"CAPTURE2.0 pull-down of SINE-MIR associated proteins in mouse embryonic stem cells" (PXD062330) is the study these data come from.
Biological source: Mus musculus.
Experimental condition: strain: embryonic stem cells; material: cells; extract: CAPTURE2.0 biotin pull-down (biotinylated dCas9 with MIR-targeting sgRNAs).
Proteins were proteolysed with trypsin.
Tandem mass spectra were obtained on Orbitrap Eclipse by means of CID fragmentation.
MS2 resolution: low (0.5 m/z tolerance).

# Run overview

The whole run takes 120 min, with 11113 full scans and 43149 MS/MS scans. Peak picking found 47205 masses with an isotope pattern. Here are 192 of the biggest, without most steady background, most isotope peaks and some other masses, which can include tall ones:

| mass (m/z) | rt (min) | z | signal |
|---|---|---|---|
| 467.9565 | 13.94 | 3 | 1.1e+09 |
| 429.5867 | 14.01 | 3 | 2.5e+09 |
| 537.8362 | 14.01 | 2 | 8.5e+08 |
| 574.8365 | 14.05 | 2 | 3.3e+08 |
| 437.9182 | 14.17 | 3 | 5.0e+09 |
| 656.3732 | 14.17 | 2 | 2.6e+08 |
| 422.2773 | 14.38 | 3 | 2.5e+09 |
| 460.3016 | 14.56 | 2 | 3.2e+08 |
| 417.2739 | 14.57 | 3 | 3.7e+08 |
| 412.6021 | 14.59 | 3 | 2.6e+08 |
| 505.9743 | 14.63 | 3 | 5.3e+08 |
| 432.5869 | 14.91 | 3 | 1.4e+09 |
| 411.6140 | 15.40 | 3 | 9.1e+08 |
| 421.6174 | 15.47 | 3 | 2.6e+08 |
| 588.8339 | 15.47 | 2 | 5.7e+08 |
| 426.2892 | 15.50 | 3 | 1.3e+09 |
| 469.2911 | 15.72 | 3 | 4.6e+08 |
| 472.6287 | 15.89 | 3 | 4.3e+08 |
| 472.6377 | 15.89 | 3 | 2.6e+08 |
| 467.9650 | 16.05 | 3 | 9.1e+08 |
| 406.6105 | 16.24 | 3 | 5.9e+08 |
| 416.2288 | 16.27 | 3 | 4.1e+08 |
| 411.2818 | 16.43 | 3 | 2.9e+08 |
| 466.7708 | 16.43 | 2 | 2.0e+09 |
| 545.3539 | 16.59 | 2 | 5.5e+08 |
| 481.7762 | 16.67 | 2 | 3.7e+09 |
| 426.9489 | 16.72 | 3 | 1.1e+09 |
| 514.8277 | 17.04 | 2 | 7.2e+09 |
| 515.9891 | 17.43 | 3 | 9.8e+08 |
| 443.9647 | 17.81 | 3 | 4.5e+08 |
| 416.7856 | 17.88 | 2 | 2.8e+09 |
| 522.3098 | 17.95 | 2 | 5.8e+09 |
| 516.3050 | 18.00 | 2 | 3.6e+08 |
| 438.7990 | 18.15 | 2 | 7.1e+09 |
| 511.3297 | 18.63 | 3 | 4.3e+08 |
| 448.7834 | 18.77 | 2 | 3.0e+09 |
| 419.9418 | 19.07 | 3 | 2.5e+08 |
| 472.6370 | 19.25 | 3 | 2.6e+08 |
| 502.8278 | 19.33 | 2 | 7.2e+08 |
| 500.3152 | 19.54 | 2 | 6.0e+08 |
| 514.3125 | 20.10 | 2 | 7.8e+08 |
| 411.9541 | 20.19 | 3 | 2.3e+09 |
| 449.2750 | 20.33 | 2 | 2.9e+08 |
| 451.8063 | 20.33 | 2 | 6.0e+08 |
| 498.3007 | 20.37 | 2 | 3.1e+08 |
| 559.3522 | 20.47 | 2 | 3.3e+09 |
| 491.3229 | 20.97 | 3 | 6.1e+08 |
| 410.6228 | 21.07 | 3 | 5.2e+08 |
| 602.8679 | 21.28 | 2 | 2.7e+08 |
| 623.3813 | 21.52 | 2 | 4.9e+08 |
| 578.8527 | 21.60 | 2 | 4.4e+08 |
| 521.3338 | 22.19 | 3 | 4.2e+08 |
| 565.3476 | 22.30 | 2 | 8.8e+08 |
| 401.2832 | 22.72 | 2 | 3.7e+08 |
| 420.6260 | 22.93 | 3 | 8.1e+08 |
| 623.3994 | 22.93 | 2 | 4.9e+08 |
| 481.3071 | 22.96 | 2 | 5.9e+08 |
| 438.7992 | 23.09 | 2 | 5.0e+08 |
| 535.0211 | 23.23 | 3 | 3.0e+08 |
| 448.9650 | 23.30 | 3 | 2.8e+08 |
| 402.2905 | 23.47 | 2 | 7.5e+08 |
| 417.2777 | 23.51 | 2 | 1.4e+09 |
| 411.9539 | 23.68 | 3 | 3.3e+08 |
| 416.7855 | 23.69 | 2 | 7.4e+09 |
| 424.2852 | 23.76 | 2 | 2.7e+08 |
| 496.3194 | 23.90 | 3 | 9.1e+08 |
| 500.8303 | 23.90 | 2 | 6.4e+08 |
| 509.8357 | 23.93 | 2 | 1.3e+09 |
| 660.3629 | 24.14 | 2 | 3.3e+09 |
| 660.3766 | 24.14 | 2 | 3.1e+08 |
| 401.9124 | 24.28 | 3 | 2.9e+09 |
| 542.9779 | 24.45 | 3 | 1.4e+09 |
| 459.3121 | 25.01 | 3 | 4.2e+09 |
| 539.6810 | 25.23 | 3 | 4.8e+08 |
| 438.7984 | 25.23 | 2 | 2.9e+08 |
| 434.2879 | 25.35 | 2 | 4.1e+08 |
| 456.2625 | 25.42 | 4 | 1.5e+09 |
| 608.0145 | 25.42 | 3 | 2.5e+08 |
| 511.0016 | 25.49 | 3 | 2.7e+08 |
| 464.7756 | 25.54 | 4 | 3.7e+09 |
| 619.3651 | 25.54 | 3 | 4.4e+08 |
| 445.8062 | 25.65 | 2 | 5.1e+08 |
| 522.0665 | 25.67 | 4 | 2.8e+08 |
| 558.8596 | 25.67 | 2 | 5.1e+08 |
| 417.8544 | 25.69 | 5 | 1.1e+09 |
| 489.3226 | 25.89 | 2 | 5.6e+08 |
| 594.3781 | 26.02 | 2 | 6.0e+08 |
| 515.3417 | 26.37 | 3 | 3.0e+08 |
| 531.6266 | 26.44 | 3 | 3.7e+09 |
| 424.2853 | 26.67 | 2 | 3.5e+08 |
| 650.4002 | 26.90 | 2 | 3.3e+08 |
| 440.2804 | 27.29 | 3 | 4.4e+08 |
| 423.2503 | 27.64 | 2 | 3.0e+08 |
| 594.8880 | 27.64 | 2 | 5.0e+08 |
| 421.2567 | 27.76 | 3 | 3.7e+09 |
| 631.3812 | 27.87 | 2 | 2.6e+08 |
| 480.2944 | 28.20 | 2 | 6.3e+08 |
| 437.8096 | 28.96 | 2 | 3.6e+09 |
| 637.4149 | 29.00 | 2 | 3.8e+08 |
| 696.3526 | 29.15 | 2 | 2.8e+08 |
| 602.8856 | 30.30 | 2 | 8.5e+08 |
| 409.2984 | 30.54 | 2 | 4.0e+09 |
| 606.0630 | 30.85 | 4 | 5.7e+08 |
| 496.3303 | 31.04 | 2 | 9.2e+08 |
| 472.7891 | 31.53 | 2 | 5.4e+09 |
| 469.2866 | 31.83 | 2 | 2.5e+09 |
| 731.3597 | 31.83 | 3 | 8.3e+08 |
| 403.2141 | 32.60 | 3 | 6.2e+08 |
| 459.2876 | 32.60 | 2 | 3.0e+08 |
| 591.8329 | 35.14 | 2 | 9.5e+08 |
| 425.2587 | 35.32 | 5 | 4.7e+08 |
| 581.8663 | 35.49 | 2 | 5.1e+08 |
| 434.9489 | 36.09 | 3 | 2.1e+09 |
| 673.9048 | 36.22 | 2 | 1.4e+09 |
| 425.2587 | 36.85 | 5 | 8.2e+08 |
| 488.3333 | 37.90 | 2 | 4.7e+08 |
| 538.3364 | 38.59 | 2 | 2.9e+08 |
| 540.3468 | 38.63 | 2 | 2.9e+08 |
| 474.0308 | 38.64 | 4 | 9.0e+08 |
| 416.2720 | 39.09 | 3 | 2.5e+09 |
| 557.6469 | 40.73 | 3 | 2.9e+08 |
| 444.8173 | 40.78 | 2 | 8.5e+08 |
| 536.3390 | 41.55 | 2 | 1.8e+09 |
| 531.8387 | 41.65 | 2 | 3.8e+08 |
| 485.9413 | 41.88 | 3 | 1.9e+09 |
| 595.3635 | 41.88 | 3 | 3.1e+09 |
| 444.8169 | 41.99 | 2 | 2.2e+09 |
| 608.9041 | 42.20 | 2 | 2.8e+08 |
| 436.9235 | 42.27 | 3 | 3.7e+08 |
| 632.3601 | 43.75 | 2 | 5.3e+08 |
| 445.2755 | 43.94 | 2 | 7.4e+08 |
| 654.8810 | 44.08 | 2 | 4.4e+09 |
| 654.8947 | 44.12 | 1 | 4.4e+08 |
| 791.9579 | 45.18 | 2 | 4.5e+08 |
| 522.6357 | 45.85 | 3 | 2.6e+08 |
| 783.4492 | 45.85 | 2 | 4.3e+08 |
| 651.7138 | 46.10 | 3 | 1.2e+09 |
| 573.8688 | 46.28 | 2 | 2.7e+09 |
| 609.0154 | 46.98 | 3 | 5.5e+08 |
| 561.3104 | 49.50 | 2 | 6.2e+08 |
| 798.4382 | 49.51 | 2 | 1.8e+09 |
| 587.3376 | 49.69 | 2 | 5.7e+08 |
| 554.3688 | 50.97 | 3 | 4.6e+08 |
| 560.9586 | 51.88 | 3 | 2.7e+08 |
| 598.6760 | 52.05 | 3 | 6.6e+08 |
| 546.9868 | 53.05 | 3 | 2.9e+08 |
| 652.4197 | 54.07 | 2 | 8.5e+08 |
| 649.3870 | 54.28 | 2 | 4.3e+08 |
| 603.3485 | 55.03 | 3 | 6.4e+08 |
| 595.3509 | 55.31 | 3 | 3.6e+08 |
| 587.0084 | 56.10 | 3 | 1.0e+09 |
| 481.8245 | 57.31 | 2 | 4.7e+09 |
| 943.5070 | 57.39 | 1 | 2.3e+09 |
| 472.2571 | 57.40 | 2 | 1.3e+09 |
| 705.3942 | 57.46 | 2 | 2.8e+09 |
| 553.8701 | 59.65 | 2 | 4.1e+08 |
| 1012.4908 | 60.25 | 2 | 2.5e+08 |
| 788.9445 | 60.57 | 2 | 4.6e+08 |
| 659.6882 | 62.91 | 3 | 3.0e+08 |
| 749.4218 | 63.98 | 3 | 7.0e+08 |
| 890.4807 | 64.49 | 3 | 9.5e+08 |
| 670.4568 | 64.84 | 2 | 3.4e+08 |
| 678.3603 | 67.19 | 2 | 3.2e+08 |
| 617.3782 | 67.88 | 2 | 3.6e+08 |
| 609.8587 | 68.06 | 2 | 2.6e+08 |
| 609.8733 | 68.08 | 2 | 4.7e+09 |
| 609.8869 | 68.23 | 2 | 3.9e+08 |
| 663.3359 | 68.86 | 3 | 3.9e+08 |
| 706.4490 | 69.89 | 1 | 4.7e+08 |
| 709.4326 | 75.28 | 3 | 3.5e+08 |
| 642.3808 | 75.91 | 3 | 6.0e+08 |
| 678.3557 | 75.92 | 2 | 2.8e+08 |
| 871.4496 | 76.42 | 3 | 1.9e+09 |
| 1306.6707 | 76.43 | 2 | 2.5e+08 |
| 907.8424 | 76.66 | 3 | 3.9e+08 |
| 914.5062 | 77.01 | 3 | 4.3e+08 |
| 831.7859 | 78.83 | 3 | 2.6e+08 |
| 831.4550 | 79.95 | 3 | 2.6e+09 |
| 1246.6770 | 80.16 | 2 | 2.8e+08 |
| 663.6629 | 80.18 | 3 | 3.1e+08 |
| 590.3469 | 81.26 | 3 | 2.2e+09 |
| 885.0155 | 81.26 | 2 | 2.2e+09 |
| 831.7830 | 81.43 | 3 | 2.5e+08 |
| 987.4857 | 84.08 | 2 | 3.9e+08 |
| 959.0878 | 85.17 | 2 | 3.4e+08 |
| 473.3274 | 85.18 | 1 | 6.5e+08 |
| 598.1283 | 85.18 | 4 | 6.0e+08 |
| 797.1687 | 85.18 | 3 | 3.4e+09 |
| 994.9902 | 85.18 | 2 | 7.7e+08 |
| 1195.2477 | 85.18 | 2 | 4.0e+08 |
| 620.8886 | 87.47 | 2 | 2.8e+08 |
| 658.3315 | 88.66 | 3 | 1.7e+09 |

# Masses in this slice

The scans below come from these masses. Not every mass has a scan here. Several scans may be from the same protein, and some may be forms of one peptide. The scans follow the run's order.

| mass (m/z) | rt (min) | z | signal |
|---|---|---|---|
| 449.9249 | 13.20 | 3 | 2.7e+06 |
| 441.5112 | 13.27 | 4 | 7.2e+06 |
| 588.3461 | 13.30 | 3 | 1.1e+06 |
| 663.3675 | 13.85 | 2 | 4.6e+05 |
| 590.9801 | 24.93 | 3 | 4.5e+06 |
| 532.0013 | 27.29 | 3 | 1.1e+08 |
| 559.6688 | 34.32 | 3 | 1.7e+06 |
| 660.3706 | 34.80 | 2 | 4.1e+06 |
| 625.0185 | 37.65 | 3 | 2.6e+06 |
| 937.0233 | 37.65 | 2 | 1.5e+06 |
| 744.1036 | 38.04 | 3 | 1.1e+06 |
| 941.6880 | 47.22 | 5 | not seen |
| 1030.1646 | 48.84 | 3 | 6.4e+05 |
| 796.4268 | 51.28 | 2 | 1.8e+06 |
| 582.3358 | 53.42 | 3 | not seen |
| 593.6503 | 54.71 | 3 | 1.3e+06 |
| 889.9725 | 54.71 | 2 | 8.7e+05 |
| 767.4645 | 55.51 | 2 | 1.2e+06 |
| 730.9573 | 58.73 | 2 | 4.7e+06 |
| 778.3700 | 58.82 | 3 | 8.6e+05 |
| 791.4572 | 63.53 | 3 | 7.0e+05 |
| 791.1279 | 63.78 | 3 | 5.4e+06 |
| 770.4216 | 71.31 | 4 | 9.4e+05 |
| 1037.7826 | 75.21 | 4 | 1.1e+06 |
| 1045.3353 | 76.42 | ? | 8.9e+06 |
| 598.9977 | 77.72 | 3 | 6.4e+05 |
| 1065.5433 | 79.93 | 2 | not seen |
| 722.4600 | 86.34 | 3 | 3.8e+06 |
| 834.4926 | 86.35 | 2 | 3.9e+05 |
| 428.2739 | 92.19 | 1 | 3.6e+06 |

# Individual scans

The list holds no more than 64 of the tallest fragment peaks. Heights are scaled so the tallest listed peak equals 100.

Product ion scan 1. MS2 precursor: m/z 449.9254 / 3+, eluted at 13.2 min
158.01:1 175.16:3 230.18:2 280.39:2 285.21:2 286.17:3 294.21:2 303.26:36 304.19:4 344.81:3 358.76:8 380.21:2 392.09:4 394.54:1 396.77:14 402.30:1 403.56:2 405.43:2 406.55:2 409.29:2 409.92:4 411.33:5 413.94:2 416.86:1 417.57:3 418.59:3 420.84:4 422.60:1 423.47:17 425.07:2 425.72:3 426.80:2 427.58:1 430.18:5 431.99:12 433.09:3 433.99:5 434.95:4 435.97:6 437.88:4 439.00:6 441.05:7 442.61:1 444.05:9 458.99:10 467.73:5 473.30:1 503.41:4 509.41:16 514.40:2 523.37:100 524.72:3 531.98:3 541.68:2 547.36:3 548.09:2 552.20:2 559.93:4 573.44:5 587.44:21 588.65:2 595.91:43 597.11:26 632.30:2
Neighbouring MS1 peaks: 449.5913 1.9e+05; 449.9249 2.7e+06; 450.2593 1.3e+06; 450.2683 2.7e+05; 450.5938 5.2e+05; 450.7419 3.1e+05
Fragment assignments:
175.16	y1+ +R
303.26	y2+ +Q
431.99	y3+ +E
503.41	y4+ +A
632.30	y5+ +E
423.47	b3++ +[TMT6plex]-K[TMT6plex]EE
458.99	b4++ +A
523.37	b5++ +E
587.44	b1+ or b6++
444.05	p-H2O+++
433.09	y3+ 13C
Proposed peptide: [TMT6plex]-K[TMT6plex]EEAEQR
Confidence: confident
From: Inner centromere protein (Incenp, Q9WU62)

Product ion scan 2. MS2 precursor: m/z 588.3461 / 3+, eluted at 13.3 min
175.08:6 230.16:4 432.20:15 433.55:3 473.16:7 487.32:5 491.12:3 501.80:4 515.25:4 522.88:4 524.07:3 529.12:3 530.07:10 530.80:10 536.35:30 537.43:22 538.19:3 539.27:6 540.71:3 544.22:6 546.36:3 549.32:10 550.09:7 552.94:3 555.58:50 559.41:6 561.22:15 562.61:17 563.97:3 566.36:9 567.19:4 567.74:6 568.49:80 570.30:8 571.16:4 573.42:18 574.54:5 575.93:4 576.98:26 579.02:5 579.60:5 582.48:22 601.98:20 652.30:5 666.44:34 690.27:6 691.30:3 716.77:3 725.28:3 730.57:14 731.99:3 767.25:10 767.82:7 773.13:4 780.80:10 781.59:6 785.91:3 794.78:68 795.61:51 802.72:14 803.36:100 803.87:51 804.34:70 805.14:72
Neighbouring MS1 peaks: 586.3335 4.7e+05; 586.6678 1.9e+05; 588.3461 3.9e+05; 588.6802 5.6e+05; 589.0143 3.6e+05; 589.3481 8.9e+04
Fragment assignments:
175.08	y1+ +R
432.20	y3+ +QE
561.22	y4+ +E
690.27	y5+ +E
601.98	b4++
666.44	b5++ +E
730.57	b6++ +Q
794.78	b7++ +E
559.41	a1+
582.48	p-H2O+++
691.30	y5+ 13C
Proposed peptide: [TMT6plex]-K[TMT6plex]K[TMT6plex]EEEQER
Confidence: confident
From: Inner centromere protein (Incenp, Q9WU62)

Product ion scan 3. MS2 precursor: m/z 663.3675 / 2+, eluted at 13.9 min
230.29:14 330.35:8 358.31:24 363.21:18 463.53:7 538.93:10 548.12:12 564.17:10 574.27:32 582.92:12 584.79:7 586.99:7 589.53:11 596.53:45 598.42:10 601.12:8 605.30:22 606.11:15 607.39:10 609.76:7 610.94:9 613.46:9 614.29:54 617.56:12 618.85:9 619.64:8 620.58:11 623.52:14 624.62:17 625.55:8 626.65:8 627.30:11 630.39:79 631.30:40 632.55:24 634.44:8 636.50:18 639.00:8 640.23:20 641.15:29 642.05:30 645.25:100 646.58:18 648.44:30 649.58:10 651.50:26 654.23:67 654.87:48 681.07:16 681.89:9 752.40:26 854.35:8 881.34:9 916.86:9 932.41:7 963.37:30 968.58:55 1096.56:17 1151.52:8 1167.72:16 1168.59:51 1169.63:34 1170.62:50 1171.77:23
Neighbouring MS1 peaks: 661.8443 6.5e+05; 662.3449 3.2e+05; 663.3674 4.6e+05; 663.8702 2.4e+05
Fragment assignments:
463.53	y2+ +SK[TMT6plex]
564.17	y3+ +T
651.50	y4+ +S
752.40	y5+ +T
881.34	y6+ +E
968.58	y7+ +S
358.31	b1+ +[TMT6plex]-Q
574.27	b3+ +SE
634.44	y4-NH3+
932.41	b7-H2O+
330.35	a1+
654.23	p-H2O++
Proposed peptide: [TMT6plex]-QSETSTSK[TMT6plex]
Confidence: confident
From: PWWP domain-containing protein 2A (Pwwp2a, Q69Z61)

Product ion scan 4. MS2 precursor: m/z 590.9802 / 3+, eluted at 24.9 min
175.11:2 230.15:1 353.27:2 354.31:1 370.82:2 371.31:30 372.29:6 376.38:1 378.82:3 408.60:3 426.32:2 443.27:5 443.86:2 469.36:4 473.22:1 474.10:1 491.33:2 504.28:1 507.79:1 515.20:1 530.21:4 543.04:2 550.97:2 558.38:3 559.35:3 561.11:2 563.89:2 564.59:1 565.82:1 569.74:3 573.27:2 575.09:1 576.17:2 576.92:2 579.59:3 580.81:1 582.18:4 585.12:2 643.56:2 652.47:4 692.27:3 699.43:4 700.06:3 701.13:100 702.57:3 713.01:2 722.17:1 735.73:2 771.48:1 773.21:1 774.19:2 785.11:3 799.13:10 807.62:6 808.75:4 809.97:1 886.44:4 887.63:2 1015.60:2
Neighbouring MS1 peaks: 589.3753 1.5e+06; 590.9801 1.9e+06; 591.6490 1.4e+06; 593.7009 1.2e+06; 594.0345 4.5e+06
Fragment assignments:
371.31	y3+ +PVR
378.82	y6++ +NRD
443.27	y7++ +E
530.21	b3+ +[TMT6plex]-VSN
886.44	b6+ +IQD
701.13	b10++
799.13	b12++ +PV
585.12	p-H2O+++
372.29	y3+ 13C
887.63	b6+ 13C
Proposed peptide: [TMT6plex]-VSNIQDENRDPVR
Confidence: confident
From: Inner centromere protein (Incenp, Q9WU62)

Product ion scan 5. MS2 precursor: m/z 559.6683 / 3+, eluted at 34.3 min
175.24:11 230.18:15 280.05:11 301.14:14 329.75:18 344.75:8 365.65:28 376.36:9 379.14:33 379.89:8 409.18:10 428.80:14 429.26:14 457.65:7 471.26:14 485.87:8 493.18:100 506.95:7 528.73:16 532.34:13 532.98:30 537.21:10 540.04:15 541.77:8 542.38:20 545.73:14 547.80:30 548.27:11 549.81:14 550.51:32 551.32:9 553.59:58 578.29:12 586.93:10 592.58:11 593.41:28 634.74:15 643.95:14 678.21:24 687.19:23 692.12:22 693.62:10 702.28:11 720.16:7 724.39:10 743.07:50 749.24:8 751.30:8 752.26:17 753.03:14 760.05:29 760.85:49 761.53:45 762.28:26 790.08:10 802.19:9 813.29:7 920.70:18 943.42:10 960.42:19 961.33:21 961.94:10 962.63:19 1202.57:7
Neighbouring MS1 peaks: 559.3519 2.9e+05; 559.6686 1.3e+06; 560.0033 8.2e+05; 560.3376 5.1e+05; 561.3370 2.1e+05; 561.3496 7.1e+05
Fragment assignments:
175.24	y1+ +R
545.73	y10++
329.75	b2++ +[TMT6plex]-K[TMT6plex]A
379.14	b3++ +V
428.80	b4++ +V
493.18	b5++ +E
549.81	b6++ +I
593.41	b7++ +S
643.95	b8++ +T
752.26	b10++ +SE
743.07	b10-H2O++
553.59	p-H2O+++
Proposed peptide: [TMT6plex]-K[TMT6plex]AVVEISTSER
Confidence: confident
From: Inner centromere protein (Incenp, Q9WU62)

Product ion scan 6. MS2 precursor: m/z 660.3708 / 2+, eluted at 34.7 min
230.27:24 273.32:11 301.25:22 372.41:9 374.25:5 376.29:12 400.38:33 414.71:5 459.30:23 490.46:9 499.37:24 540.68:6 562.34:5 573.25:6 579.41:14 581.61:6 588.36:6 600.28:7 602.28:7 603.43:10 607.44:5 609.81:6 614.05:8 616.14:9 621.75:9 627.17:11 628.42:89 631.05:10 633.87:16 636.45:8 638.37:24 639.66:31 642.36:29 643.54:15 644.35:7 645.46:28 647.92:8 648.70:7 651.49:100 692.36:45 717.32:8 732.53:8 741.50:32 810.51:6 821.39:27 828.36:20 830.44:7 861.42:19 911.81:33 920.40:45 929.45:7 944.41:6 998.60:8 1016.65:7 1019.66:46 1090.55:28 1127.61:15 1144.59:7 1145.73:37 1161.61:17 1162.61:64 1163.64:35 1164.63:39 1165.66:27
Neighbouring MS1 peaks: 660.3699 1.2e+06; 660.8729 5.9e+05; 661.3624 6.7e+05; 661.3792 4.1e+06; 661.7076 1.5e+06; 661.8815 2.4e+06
Fragment assignments:
579.41	y5+
692.36	y6+ +I
821.39	y7+ +E
920.40	y8+ +V
1019.66	y9+ +V
301.25	b1+ +[TMT6plex]-A
400.38	b2+ +V
499.37	b3+ +V
628.42	b4+ +E
741.50	b5+ +I
929.45	b7+ +ST
1016.65	b8+ +S
1145.73	b9+ +E
374.25	y3-NH3+
562.34	y5-NH3+
810.51	b6-H2O+
998.60	b8-H2O+
1127.61	b9-H2O+
273.32	a1+
372.41	a2+
600.28	a4+
651.49	p-H2O++
Proposed peptide: [TMT6plex]-AVVEISTSER
Confidence: confident
From: Inner centromere protein (Incenp, Q9WU62)

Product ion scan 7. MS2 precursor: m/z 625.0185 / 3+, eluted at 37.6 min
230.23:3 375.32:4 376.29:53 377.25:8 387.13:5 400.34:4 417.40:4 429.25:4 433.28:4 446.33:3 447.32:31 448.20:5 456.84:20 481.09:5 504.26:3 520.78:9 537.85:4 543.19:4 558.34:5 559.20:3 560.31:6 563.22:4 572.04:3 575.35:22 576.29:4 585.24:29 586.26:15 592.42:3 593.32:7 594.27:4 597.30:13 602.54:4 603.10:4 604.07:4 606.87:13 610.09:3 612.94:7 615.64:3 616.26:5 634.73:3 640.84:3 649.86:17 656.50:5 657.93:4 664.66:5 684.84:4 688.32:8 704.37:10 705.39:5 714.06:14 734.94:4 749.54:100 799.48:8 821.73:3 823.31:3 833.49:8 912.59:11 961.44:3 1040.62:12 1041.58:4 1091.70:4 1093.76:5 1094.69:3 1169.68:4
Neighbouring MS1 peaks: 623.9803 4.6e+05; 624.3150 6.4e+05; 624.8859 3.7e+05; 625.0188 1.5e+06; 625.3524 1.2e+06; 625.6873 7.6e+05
Fragment assignments:
376.29	y1+ +K[TMT6plex]
447.32	y2+ +A
575.35	y3+ +Q
704.37	y4+ +E
833.49	y5+ +E
961.44	y6+ +Q
537.85	y7++ +L
799.48	b5+
912.59	b6+ +L
456.84	b6++
1040.62	b7+ +Q
520.78	b7++
1169.68	b8+ +E
585.24	b8++
649.86	b9++ +E
714.06	b10++ +Q
749.54	b11++ +A
558.34	y3-NH3+
377.25	y1+ 13C
448.20	y2+ 13C
705.39	y4+ 13C
1041.58	b7+ 13C
Proposed peptide: [TMT6plex]-LAEQQLQEEQAK[TMT6plex]
Confidence: confident
From: Inner centromere protein (Incenp, Q9WU62)

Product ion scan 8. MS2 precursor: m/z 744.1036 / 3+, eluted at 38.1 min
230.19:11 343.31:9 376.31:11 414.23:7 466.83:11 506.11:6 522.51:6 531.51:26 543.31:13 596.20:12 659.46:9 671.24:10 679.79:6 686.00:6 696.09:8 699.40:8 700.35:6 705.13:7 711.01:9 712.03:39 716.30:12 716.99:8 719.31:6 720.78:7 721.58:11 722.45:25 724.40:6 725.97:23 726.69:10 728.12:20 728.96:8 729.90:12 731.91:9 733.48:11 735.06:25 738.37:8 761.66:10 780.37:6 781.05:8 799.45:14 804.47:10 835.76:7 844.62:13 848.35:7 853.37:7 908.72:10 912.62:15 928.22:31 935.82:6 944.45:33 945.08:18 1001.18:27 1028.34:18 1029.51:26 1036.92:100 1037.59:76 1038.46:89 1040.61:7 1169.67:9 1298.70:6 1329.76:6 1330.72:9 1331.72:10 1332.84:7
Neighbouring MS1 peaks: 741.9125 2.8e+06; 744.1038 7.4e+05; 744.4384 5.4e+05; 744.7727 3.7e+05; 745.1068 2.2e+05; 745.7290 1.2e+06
Against scan 7, this peptide measures about 357.26 Da heavier. The peaks in common include that scan's b5+, b6+, b7+, b8+ and y1+. Moved by the same mass, divided by the ion's charge: that scan's b11++ to 928.22 (b12++ here), y2+ to 804.47 (y3+ here), y7++ to 716.30 (y8++ here).
Fragment assignments:
376.31	y1+ +K[TMT6plex]
733.48	y2+ +K[TMT6plex]
804.47	y3+ +A
466.83	y4++ +Q
531.51	y5++ +E
596.20	y6++ +E
716.30	y8++ +LQ
780.37	y9++ +Q
844.62	y10++ +Q
944.45	y12++ +AE
343.31	b1+ +[TMT6plex]-L
414.23	b2+ +A
543.31	b3+ +E
671.24	b4+ +Q
799.45	b5+ +Q
912.62	b6+ +L
1040.61	b7+ +Q
1169.67	b8+ +E
1298.70	b9+ +E
928.22	b12++ +QAK[TMT6plex]
738.37	p-H2O+++
Proposed peptide: [TMT6plex]-LAEQQLQEEQAK[TMT6plex]K[TMT6plex]
Confidence: confident
From: Inner centromere protein (Incenp, Q9WU62)

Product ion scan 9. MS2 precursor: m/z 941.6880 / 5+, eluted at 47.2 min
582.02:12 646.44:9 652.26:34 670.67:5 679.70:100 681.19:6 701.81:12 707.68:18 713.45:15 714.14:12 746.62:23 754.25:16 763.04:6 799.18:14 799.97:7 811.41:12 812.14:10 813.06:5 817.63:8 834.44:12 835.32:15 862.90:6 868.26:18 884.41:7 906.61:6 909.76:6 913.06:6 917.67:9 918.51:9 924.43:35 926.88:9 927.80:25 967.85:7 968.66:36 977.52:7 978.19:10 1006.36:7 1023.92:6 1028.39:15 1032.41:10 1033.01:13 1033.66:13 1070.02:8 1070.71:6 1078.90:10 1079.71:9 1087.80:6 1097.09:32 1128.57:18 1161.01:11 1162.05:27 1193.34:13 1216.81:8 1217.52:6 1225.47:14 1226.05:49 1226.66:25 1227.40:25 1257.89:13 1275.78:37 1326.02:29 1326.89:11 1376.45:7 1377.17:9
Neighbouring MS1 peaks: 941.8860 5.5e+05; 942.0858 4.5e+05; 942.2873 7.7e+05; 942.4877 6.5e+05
Fragment assignments:
968.66	y8+
582.02	y10++ +GH
1161.01	y20++
1226.05	y21++ +E
817.63	y21+++
1326.02	y23++ +TV
884.41	y23+++
1376.45	y24++ +T
679.70	b9++
799.18	b12++ +PAA
834.44	b13++ +A
977.52	b16++ +GQT
1028.39	b17++ +T
811.41	y14++ or y21-H2O+++
Proposed peptide: [TMT6plex]-IAISTPTSK[TMT6plex]PAAAGQTTTVEEQEAELDQTDGHREPPQSVR
Confidence: confident
From: Inner centromere protein (Incenp, Q9WU62)

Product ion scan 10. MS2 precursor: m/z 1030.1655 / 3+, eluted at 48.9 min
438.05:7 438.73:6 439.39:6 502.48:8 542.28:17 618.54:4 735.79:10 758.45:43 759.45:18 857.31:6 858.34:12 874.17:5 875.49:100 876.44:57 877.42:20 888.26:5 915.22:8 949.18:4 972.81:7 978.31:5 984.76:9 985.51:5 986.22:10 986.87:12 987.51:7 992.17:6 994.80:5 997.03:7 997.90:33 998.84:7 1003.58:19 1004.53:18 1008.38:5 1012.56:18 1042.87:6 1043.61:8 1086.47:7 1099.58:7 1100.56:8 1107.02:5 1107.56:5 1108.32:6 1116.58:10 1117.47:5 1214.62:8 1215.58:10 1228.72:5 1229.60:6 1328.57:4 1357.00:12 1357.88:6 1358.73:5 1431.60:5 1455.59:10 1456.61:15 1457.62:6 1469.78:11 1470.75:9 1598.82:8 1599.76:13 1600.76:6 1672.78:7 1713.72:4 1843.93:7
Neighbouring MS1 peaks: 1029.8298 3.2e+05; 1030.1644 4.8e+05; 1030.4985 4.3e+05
Fragment assignments:
618.54	y3+ +QNK[TMT6plex]
875.49	y5+ +PC[Carbamidomethyl]
1003.58	y6+ +Q
502.48	y6++
1116.58	y7+ +L
542.28	b3+ +[TMT6plex]-QAI
758.45	b5+ +SE
1469.78	b11+
735.79	b11++
1598.82	b12+ +E
1107.02	b17++
986.22	y14-H2O++ or b15++
1357.00	b21++ or y21-H2O++
759.45	b5+ 13C
876.44	y5+ 13C
1117.47	y7+ 13C
1470.75	b11+ 13C
Proposed peptide: [TMT6plex]-QAISEPDEEQLEDEELQPC[Carbamidomethyl]QNK[TMT6plex] isolated at M+1
Confidence: confident
From: Inner centromere protein (Incenp, Q9WU62)

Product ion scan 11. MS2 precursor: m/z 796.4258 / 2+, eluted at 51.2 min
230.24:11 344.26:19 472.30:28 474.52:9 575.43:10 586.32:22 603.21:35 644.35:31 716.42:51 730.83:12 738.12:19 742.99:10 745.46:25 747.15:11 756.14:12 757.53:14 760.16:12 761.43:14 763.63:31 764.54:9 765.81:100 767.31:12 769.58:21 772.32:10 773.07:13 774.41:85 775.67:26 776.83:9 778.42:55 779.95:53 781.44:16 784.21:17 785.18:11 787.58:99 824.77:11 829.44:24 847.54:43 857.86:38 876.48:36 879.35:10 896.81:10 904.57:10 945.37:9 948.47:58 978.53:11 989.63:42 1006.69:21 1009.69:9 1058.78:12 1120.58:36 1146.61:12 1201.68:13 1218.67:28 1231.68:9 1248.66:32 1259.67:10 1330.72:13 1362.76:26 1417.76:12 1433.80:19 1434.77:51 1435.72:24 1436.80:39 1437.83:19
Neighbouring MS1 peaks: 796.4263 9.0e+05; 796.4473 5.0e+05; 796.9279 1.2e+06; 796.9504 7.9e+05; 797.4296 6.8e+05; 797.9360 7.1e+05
Fragment assignments:
644.35	y6+
745.46	y7+ +T
876.48	y8+ +M
989.63	y9+ +L
1120.58	y10+ +M
1248.66	y11+ +Q
344.26	b1+ +[TMT6plex]-N
472.30	b2+ +Q
603.21	b3+ +M
716.42	b4+ +L
847.54	b5+ +M
948.47	b6+ +T
1146.61	b8+ +PT
1259.67	b9+ +L
1330.72	b10+ +A
1417.76	b11+ +S
586.32	b3-NH3+
829.44	b5-H2O+
575.43	a3+
1231.68	y11-NH3+ or a9+
787.58	p-H2O++
Proposed peptide: [TMT6plex]-NQMLMTPTLASR
Confidence: confident
From: Inner centromere protein (Incenp, Q9WU62)

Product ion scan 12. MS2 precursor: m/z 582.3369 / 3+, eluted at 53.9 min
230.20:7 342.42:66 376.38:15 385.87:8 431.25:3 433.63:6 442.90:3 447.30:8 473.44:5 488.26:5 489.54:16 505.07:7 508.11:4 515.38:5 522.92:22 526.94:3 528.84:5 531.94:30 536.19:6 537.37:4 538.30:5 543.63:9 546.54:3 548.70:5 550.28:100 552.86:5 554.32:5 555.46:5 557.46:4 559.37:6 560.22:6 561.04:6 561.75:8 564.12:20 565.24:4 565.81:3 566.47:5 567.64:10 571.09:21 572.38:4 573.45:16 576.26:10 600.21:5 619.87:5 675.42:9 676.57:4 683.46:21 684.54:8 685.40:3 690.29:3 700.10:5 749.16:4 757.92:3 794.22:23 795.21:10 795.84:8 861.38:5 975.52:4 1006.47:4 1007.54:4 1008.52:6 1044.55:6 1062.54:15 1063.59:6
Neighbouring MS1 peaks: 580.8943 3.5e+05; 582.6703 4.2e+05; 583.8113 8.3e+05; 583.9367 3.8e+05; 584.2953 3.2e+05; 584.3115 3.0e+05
Fragment assignments:
376.38	y1+ +K[TMT6plex]
489.54	y2+ +L
683.46	y4+ +PP
342.42	y4++
442.90	y6++ +NS
576.26	b4+
675.42	b5+ +V
861.38	b6+ +W
431.25	b6++
975.52	b7+ +N
1062.54	b8+ +S
531.94	b8++
1044.55	b8-H2O+
522.92	b8-H2O++
676.57	b5+ 13C
684.54	y4+ 13C
1063.59	b8+ 13C
Proposed peptide: [TMT6plex]-TSSAVWNSPPLK[TMT6plex]
Confidence: confident
From: Inner centromere protein (Incenp, Q9WU62)

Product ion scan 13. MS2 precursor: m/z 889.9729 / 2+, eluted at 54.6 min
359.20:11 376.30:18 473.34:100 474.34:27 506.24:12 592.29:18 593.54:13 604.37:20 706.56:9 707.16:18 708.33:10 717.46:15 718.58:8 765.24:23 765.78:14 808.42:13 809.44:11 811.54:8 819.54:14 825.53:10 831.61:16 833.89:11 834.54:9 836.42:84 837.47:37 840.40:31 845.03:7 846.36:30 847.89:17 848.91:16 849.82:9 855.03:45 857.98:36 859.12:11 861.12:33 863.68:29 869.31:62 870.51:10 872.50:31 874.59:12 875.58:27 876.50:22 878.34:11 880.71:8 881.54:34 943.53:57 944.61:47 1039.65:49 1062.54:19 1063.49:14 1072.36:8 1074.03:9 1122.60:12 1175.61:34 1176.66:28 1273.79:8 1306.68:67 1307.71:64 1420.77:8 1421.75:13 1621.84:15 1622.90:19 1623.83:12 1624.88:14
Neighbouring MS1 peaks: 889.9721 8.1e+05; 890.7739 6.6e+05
Fragment assignments:
376.30	y1+ +K[TMT6plex]
473.34	y2+ +P
604.37	y3+ +M
717.46	y4+ +L
943.53	y6+ +PE
1273.79	y9+ +SNE
1420.77	y10+ +F
359.20	b1+ +[TMT6plex]-E
506.24	b2+ +F
836.42	b5+ +SNE
1062.54	b7+ +PE
1175.61	b8+ +L
1306.68	b9+ +M
808.42	a5+
474.34	y2+ 13C
718.58	y4+ 13C
837.47	b5+ 13C
1063.49	b7+ 13C
1176.66	b8+ 13C
1307.71	b9+ 13C
Proposed peptide: [TMT6plex]-EFSNEPELMPK[TMT6plex]
Confidence: confident
From: Inner centromere protein (Incenp, Q9WU62)

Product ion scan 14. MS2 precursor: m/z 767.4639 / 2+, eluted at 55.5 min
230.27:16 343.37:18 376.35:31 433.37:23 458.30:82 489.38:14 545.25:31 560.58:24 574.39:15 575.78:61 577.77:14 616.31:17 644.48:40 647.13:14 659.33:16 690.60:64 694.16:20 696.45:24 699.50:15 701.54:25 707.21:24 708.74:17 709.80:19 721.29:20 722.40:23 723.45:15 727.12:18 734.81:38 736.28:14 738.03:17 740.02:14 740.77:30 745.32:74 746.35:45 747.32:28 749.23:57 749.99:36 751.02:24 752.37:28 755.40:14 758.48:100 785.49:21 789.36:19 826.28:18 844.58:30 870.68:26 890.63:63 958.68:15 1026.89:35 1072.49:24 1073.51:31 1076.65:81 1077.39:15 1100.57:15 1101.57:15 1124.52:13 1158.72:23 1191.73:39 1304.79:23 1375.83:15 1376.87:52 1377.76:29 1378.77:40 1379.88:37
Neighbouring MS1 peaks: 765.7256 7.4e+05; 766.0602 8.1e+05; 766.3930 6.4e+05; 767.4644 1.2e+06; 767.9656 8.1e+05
Fragment assignments:
376.35	y1+ +K[TMT6plex]
489.38	y2+ +L
690.60	y4+ +NS
890.63	y6+ +TV
1076.65	y8+ +SV
1191.73	y9+ +D
343.37	b1+ +[TMT6plex]-L
458.30	b2+ +D
545.25	b3+ +S
644.48	b4+ +V
844.58	b6+ +TV
958.68	b7+ +N
1158.72	b9+ +SL
758.48	p-H2O++
Proposed peptide: [TMT6plex]-LDSVTVNSLK[TMT6plex]
Confidence: confident
From: Inner centromere protein (Incenp, Q9WU62)

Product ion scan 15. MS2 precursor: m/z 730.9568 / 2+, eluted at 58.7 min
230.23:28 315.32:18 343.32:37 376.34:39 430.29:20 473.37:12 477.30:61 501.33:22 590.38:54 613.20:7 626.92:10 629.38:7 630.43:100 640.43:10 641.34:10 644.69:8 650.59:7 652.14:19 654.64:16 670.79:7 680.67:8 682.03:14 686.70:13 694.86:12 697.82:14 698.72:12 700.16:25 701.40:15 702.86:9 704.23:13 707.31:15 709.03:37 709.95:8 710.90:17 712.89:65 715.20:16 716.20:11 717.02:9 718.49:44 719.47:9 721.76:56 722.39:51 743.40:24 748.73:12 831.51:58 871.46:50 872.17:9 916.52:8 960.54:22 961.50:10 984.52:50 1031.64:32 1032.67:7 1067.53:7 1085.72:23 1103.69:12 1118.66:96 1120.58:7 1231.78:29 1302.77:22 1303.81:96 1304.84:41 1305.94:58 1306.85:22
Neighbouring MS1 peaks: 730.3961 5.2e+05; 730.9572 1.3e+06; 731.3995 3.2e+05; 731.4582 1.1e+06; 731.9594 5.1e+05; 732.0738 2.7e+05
Fragment assignments:
376.34	y1+ +K[TMT6plex]
477.30	y2+ +T
590.38	y3+ +L
718.49	y4+ +Q
831.51	y5+ +L
960.54	y6+ +E
1031.64	y7+ +A
1118.66	y8+ +S
343.32	b1+ +[TMT6plex]-L
430.29	b2+ +S
501.33	b3+ +A
630.43	b4+ +E
743.40	b5+ +L
871.46	b6+ +Q
984.52	b7+ +L
1085.72	b8+ +T
1067.53	b8-H2O+
315.32	a1+
473.37	a3+
721.76	p-H2O++
719.47	y4+ 13C
961.50	y6+ 13C
1032.67	y7+ 13C
Proposed peptide: [TMT6plex]-LSAELQLTK[TMT6plex]
Confidence: confident
From: Inner centromere protein (Incenp, Q9WU62)

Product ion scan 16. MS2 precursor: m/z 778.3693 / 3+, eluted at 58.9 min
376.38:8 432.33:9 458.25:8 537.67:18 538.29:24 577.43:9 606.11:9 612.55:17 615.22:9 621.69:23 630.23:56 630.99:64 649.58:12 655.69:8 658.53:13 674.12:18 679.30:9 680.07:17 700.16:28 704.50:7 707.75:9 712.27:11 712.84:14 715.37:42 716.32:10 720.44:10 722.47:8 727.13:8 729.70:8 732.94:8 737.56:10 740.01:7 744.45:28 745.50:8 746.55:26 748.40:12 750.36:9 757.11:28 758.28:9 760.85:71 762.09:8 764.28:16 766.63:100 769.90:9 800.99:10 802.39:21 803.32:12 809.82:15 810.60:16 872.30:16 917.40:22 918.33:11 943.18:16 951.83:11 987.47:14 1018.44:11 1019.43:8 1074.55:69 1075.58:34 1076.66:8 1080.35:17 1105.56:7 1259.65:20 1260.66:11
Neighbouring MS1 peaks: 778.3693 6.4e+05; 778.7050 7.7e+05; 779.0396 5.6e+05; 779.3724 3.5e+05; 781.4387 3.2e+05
Fragment assignments:
432.33	y3+ +QER
715.37	y5+ +PW
802.39	y6+ +S
917.40	y7+ +D
1018.44	y8+ +T
1105.56	y9+ +S
1259.65	y11+ +PG
630.23	y11++
674.12	y12++ +S
744.45	b5+
987.47	b7+ +QD
1074.55	b8+ +S
658.53	b11++ +PGS
766.63	b13++ +TD
809.82	b14++ +S
1080.35	b18++
722.47	y13-H2O++
577.43	b9-H2O++
800.99	b14-H2O++
716.32	y5+ 13C
745.50	b5+ 13C
803.32	y6+ 13C
918.33	y7+ 13C
1019.43	y8+ 13C
1075.58	b8+ 13C
1260.66	y11+ 13C
Proposed peptide: [TMT6plex]-ASWGLQDSPGSTDSPWQER
Confidence: confident
From: Inner centromere protein (Incenp, Q9WU62)

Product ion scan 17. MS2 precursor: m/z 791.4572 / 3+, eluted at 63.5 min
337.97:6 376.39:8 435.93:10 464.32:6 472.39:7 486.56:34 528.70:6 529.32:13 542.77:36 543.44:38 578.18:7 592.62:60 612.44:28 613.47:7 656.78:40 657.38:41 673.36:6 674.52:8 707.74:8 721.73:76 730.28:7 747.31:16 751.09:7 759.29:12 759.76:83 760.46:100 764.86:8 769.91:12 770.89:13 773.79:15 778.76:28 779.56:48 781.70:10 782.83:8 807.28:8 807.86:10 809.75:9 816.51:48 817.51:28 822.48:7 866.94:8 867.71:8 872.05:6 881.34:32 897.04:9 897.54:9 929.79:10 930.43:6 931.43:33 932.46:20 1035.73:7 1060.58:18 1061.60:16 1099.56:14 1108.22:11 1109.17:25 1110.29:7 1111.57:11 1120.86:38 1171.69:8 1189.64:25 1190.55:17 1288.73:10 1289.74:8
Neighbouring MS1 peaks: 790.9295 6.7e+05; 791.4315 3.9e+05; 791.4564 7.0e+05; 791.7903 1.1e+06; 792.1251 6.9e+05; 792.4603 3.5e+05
Fragment assignments:
612.44	y5+
816.51	y7+ +GF
931.43	y8+ +N[Deamidated]
1060.58	y9+ +E
1189.64	y10+ +E
1288.73	y11+ +V
674.52	b2+ +[TMT6plex]-SK[TMT6plex]
337.97	b2++
435.93	b4++ +PV
486.56	b5++ +T
542.77	b6++ +I
592.62	b7++ +V
656.78	b8++ +E
721.73	b9++ +E
807.86	b11++ +N[Deamidated]G
881.34	b12++ +F
929.79	b13++ +P
1035.73	b15++ +VL
1099.56	b16++ +Q
1171.69	y10-H2O+
769.91	b10-H2O++
872.05	b12-H2O++
613.47	y5+ 13C
817.51	y7+ 13C
932.46	y8+ 13C
1190.55	y10+ 13C
1289.74	y11+ 13C
Proposed peptide: [TMT6plex]-SK[TMT6plex]PVTIVEEN[Deamidated]GFPVLQR
Confidence: probable
From: Inner centromere protein (Incenp, Q9WU62)

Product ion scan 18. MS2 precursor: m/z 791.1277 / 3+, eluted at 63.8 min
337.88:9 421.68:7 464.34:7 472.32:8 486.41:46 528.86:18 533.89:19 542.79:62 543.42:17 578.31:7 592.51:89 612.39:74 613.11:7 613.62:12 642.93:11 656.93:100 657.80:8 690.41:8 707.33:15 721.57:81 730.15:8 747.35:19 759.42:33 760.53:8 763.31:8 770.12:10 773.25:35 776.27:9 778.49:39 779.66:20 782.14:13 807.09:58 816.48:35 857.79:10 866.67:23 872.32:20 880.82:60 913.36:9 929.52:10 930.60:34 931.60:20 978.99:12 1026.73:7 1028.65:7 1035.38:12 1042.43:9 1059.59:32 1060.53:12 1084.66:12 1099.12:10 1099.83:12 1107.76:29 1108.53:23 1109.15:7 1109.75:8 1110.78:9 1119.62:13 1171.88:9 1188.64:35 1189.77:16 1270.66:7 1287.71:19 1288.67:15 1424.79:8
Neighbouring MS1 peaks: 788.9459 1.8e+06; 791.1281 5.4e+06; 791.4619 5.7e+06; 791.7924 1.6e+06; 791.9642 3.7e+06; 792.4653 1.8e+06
Relative to scan 17, the neutral mass is about 0.99 Da lighter. The peaks in common include that scan's b7++, b8++, b9++, b13++, b15++, b16++, y5+ and y7+.
Fragment assignments:
612.39	y5+
759.42	y6+ +F
816.48	y7+ +G
930.60	y8+ +N
1059.59	y9+ +E
1188.64	y10+ +E
1287.71	y11+ +V
337.88	b2++ +[TMT6plex]-SK[TMT6plex]
486.41	b5++ +PVT
1084.66	b6+ +I
542.79	b6++
592.51	b7++ +V
656.93	b8++ +E
721.57	b9++ +E
778.49	b10++ +N
807.09	b11++ +G
880.82	b12++ +F
929.52	b13++ +P
978.99	b14++ +V
1035.38	b15++ +L
1099.12	b16++ +Q
1270.66	y11-NH3+
1424.79	b9-NH3+
760.53	y6+ 13C
931.60	y8+ 13C
1060.53	y9+ 13C
1189.77	y10+ 13C
1288.67	y11+ 13C
Proposed peptide: [TMT6plex]-SK[TMT6plex]PVTIVEENGFPVLQR
Confidence: confident
From: Inner centromere protein (Incenp, Q9WU62)

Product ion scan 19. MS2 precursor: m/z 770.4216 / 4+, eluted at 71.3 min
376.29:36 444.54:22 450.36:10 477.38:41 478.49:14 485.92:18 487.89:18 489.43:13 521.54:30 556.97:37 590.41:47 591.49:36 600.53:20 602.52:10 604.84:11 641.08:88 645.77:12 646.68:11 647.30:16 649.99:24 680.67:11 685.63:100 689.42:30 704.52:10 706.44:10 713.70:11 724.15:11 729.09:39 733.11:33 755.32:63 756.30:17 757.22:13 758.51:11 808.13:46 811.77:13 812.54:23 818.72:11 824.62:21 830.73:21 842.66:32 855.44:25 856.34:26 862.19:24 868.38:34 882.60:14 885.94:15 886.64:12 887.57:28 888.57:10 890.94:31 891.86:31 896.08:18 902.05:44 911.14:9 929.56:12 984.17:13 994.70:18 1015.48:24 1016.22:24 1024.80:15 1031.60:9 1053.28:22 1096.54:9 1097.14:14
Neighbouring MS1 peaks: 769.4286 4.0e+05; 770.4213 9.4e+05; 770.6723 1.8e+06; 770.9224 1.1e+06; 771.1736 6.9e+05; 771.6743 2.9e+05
Fragment assignments:
376.29	y1+ +K[TMT6plex]
477.38	y2+ +T
590.41	y3+ +L
887.57	y6+ +PTV
444.54	y6++
487.89	y7++ +S
1031.60	y8+ +G
602.52	y10++ +TA
733.11	y13++ +SSS
855.44	y16++ +SAS
890.94	y17++ +A
984.17	y19++ +SV
685.63	b15++
729.09	b16++ +S
808.13	b18++ +AS
1024.80	b23++
1053.28	b24++ +G
1096.54	b25++ +S
842.66	b19-H2O++
689.42	y4+ or y12++
478.49	y2+ 13C
888.57	y6+ 13C
Proposed peptide: [TMT6plex]-ATAAAAAAAAAASVASASSSSTAGSPTVLTK[TMT6plex]
Confidence: confident
From: Inner centromere protein (Incenp, Q9WU62)

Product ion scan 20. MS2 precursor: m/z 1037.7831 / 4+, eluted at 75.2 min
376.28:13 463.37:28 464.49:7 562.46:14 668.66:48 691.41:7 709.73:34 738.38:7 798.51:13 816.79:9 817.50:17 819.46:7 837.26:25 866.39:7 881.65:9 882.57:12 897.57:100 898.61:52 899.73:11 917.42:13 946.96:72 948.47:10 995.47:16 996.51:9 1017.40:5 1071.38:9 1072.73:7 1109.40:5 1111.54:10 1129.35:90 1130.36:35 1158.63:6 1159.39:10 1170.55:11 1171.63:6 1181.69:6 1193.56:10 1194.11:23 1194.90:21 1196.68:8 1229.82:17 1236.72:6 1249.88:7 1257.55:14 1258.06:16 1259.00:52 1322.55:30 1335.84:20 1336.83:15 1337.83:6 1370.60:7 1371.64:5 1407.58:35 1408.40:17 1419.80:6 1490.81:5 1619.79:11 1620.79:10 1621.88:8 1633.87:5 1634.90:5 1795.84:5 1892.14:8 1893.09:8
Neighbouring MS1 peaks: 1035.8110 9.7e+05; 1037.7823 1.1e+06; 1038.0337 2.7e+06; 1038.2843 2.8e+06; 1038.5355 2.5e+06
Fragment assignments:
376.28	y1+ +K[TMT6plex]
463.37	y2+ +S
562.46	y3+ +V
691.41	y4+ +E
819.46	y5+ +Q
948.47	y6+ +E
881.65	y13++
917.42	y14++ +A
1129.35	y18++
1193.56	y19++ +E
1258.06	y20++ +Q
1322.55	y21++ +E
1407.58	y23++ +GL
798.51	b5+
897.57	b6+ +V
1236.72	b9+ +PQN
1335.84	b10+ +V
668.66	b10++
1892.14	b15+
995.47	b16++ +P
1109.40	b18++ +VE
1158.63	b19++ +V
1259.00	b21++ +AE
1249.88	b21-H2O++
464.49	y2+ 13C
898.61	b6+ 13C
1336.83	b10+ 13C
1893.09	b15+ 13C
Proposed peptide: [TMT6plex]-LLNVEVPQNVGLEQEPVEVAEPEEAEEEQEVSK[TMT6plex]
Confidence: confident
From: Inner centromere protein (Incenp, Q9WU62)

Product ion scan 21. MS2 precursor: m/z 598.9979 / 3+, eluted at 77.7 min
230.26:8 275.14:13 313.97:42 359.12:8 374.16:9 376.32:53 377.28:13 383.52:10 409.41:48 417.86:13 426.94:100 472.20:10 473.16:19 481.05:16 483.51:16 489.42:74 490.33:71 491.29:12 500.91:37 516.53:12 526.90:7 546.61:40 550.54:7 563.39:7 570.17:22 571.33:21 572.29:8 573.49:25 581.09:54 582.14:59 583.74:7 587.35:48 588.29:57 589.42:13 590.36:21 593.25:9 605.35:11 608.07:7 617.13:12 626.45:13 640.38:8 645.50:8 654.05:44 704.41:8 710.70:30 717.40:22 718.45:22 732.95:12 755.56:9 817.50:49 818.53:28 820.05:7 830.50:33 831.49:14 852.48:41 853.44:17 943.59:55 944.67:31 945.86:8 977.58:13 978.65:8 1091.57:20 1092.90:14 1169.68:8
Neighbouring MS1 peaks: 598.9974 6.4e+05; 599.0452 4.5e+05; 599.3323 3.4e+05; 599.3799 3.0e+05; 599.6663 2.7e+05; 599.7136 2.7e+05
Fragment assignments:
376.32	y1+ +K[TMT6plex]
605.35	y3+ +DN
704.41	y4+ +V
817.50	b5+
409.41	b5++
977.58	b6+ +C[Carbamidomethyl]
489.42	b6++
1091.57	b7+ +N
546.61	b7++
710.70	b10++ +VDN
588.29	y3-NH3+
593.25	p-H2O+++
377.28	y1+ 13C
589.42	y3-NH3+ 13C
978.65	b6+ 13C
Proposed peptide: [TMT6plex]-LLDFVC[Carbamidomethyl]NVDNK[TMT6plex]
Confidence: confident
From: Inner centromere protein (Incenp, Q9WU62)

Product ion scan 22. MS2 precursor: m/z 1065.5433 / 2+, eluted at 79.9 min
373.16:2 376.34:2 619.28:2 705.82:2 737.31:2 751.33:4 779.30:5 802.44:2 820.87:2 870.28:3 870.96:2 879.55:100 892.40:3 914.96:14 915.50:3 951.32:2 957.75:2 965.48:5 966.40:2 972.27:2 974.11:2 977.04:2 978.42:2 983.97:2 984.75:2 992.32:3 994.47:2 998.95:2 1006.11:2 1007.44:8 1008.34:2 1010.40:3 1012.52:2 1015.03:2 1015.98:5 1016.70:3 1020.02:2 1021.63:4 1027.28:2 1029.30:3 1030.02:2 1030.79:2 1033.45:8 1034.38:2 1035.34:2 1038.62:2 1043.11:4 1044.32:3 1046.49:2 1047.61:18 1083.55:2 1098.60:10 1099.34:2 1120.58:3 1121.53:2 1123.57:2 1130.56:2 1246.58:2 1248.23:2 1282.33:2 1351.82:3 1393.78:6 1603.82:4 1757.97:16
Fragment assignments:
619.28	y3+ +DQK[TMT6plex]
779.30	y4+ +C[Carbamidomethyl]
892.40	y5+ +L
1007.44	y6+ +D
1120.58	y7+ +L
1393.78	y9+ +C[Carbamidomethyl]L
1603.82	y11+ +PI
1757.97	y13+ +PG
879.55	y13++
914.96	y14++ +A
965.48	y15++ +T
1015.98	y16++ +T
737.31	b8+
1010.40	b10+ +C[Carbamidomethyl]L
1123.57	b11+ +L
1351.82	b13+ +DL
992.32	b10-H2O+
1008.34	y6+ 13C
1121.53	y7+ 13C
Proposed peptide: [Acetyl]-GTTAPGPIC[Carbamidomethyl]LLDLC[Carbamidomethyl]DQK[TMT6plex]
Confidence: confident
From: Inner centromere protein (Incenp, Q9WU62)

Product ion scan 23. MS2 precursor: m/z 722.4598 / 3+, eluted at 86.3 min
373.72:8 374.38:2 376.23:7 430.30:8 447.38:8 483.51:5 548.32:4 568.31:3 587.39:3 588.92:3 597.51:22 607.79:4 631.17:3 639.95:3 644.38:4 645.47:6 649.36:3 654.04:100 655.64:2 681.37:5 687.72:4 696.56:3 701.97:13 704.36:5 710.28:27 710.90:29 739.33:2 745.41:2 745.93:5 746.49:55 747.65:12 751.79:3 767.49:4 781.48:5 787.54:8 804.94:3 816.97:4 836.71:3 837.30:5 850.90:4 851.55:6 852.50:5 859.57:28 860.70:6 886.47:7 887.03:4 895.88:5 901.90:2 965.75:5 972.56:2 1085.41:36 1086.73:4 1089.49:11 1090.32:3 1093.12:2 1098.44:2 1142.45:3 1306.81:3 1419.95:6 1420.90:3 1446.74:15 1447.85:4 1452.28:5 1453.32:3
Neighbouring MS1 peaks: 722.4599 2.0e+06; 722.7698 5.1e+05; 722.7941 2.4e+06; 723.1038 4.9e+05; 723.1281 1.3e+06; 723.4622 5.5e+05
Fragment assignments:
376.23	y1+ +K[TMT6plex]
447.38	y2+ +A
548.32	y3+ +T
649.36	y4+ +T
746.49	y5+ +P
373.72	y5++
859.57	y6+ +L
972.56	y7+ +I
1086.73	y8+ +N
965.75	b7+
597.51	b9++ +NN
1306.81	b10+ +I
654.04	b10++
1419.95	b11+ +L
710.90	b11++
747.65	y5+ 13C
860.70	y6+ 13C
1420.90	b11+ 13C
Proposed peptide: [TMT6plex]-VLSPILLNNILPTTAK[TMT6plex]
Confidence: confident
From: Inner centromere protein (Incenp, Q9WU62)

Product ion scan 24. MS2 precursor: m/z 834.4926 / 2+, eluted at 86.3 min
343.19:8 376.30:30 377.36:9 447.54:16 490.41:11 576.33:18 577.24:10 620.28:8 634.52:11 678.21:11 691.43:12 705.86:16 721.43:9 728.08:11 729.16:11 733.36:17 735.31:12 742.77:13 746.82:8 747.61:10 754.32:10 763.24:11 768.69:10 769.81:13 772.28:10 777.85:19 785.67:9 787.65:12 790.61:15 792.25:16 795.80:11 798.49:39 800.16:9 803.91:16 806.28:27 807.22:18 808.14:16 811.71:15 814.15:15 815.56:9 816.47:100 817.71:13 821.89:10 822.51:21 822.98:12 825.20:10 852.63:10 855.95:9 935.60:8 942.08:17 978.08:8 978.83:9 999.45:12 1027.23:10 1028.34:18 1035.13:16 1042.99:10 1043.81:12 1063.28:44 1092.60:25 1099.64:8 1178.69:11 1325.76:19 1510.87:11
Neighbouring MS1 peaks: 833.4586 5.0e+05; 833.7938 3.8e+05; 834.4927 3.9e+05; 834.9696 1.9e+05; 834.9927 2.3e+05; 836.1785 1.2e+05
Fragment assignments:
376.30	y1+ +K[TMT6plex]
576.33	y3+ +LS
691.43	y4+ +D
822.51	y5+ +M
935.60	y6+ +L
1178.69	y9+ +SGV
1325.76	y10+ +F
343.19	b1+ +[TMT6plex]-L
490.41	b2+ +F
634.52	b4+ +SG
733.36	b5+ +V
1092.60	b8+ +LMD
377.36	y1+ 13C
Proposed peptide: [TMT6plex]-LFSGVLMDLSK[TMT6plex]
Confidence: confident
From: PWWP domain-containing protein 2A (Pwwp2a, Q69Z61)

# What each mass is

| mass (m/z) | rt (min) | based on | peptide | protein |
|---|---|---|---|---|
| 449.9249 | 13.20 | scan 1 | [TMT6plex]-K[TMT6plex]EEAEQR | Incenp |
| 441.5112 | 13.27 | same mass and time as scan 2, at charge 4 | [TMT6plex]-K[TMT6plex]K[TMT6plex]EEEQER | Incenp |
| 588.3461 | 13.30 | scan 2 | [TMT6plex]-K[TMT6plex]K[TMT6plex]EEEQER | Incenp |
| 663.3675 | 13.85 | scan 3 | [TMT6plex]-QSETSTSK[TMT6plex] | Pwwp2a |
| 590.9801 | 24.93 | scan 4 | [TMT6plex]-VSNIQDENRDPVR | Incenp |
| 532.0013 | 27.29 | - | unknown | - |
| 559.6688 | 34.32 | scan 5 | [TMT6plex]-K[TMT6plex]AVVEISTSER | Incenp |
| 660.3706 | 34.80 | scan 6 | [TMT6plex]-AVVEISTSER | Incenp |
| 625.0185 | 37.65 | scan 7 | [TMT6plex]-LAEQQLQEEQAK[TMT6plex] | Incenp |
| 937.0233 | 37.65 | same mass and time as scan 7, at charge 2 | [TMT6plex]-LAEQQLQEEQAK[TMT6plex] | Incenp |
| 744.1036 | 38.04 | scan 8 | [TMT6plex]-LAEQQLQEEQAK[TMT6plex]K[TMT6plex] | Incenp |
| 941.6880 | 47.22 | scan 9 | [TMT6plex]-IAISTPTSK[TMT6plex]PAAAGQTTTVEEQEAELDQTDGHREPPQSVR | Incenp |
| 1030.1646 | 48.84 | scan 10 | [TMT6plex]-QAISEPDEEQLEDEELQPC[Carbamidomethyl]QNK[TMT6plex] isolated at M+1 | Incenp |
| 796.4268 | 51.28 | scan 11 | [TMT6plex]-NQMLMTPTLASR | Incenp |
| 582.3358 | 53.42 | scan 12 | [TMT6plex]-TSSAVWNSPPLK[TMT6plex] | Incenp |
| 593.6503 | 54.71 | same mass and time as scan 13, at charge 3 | [TMT6plex]-EFSNEPELMPK[TMT6plex] | Incenp |
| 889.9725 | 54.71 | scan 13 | [TMT6plex]-EFSNEPELMPK[TMT6plex] | Incenp |
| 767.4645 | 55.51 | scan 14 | [TMT6plex]-LDSVTVNSLK[TMT6plex] | Incenp |
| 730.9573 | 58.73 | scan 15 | [TMT6plex]-LSAELQLTK[TMT6plex] | Incenp |
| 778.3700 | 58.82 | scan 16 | [TMT6plex]-ASWGLQDSPGSTDSPWQER | Incenp |
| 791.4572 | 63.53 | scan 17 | [TMT6plex]-SK[TMT6plex]PVTIVEEN[Deamidated]GFPVLQR | Incenp |
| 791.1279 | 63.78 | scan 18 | [TMT6plex]-SK[TMT6plex]PVTIVEENGFPVLQR | Incenp |
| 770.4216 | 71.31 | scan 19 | [TMT6plex]-ATAAAAAAAAAASVASASSSSTAGSPTVLTK[TMT6plex] | Incenp |
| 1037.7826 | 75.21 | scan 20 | [TMT6plex]-LLNVEVPQNVGLEQEPVEVAEPEEAEEEQEVSK[TMT6plex] | Incenp |
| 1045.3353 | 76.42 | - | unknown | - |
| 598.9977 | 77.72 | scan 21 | [TMT6plex]-LLDFVC[Carbamidomethyl]NVDNK[TMT6plex] | Incenp |
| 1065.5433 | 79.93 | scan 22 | [Acetyl]-GTTAPGPIC[Carbamidomethyl]LLDLC[Carbamidomethyl]DQK[TMT6plex] | Incenp |
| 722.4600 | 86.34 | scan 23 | [TMT6plex]-VLSPILLNNILPTTAK[TMT6plex] | Incenp |
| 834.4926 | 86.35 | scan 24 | [TMT6plex]-LFSGVLMDLSK[TMT6plex] | Pwwp2a |
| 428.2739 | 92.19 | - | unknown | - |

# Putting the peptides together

- Scans 1, 2, 4, 5, 6, 7, 8, 9, 10, 11, 12, 13, 14, 15, 16, 17, 18, 19, 20, 21, 22 and 23: 21 peptides of Inner centromere protein (Incenp, Q9WU62). These scans cover residues 2-29, 48-58, 71-83, 103-119, 123-173, 204-213, 238-272, 338-370, 384-423, 430-451, 476-487, 523-529, 641-648, 735-747 and 860-871 of its 880 residues.
- Scans 3 and 24: 2 peptides of PWWP domain-containing protein 2A (Pwwp2a, Q69Z61). These scans cover residues 164-174 and 416-423 of its 730 residues.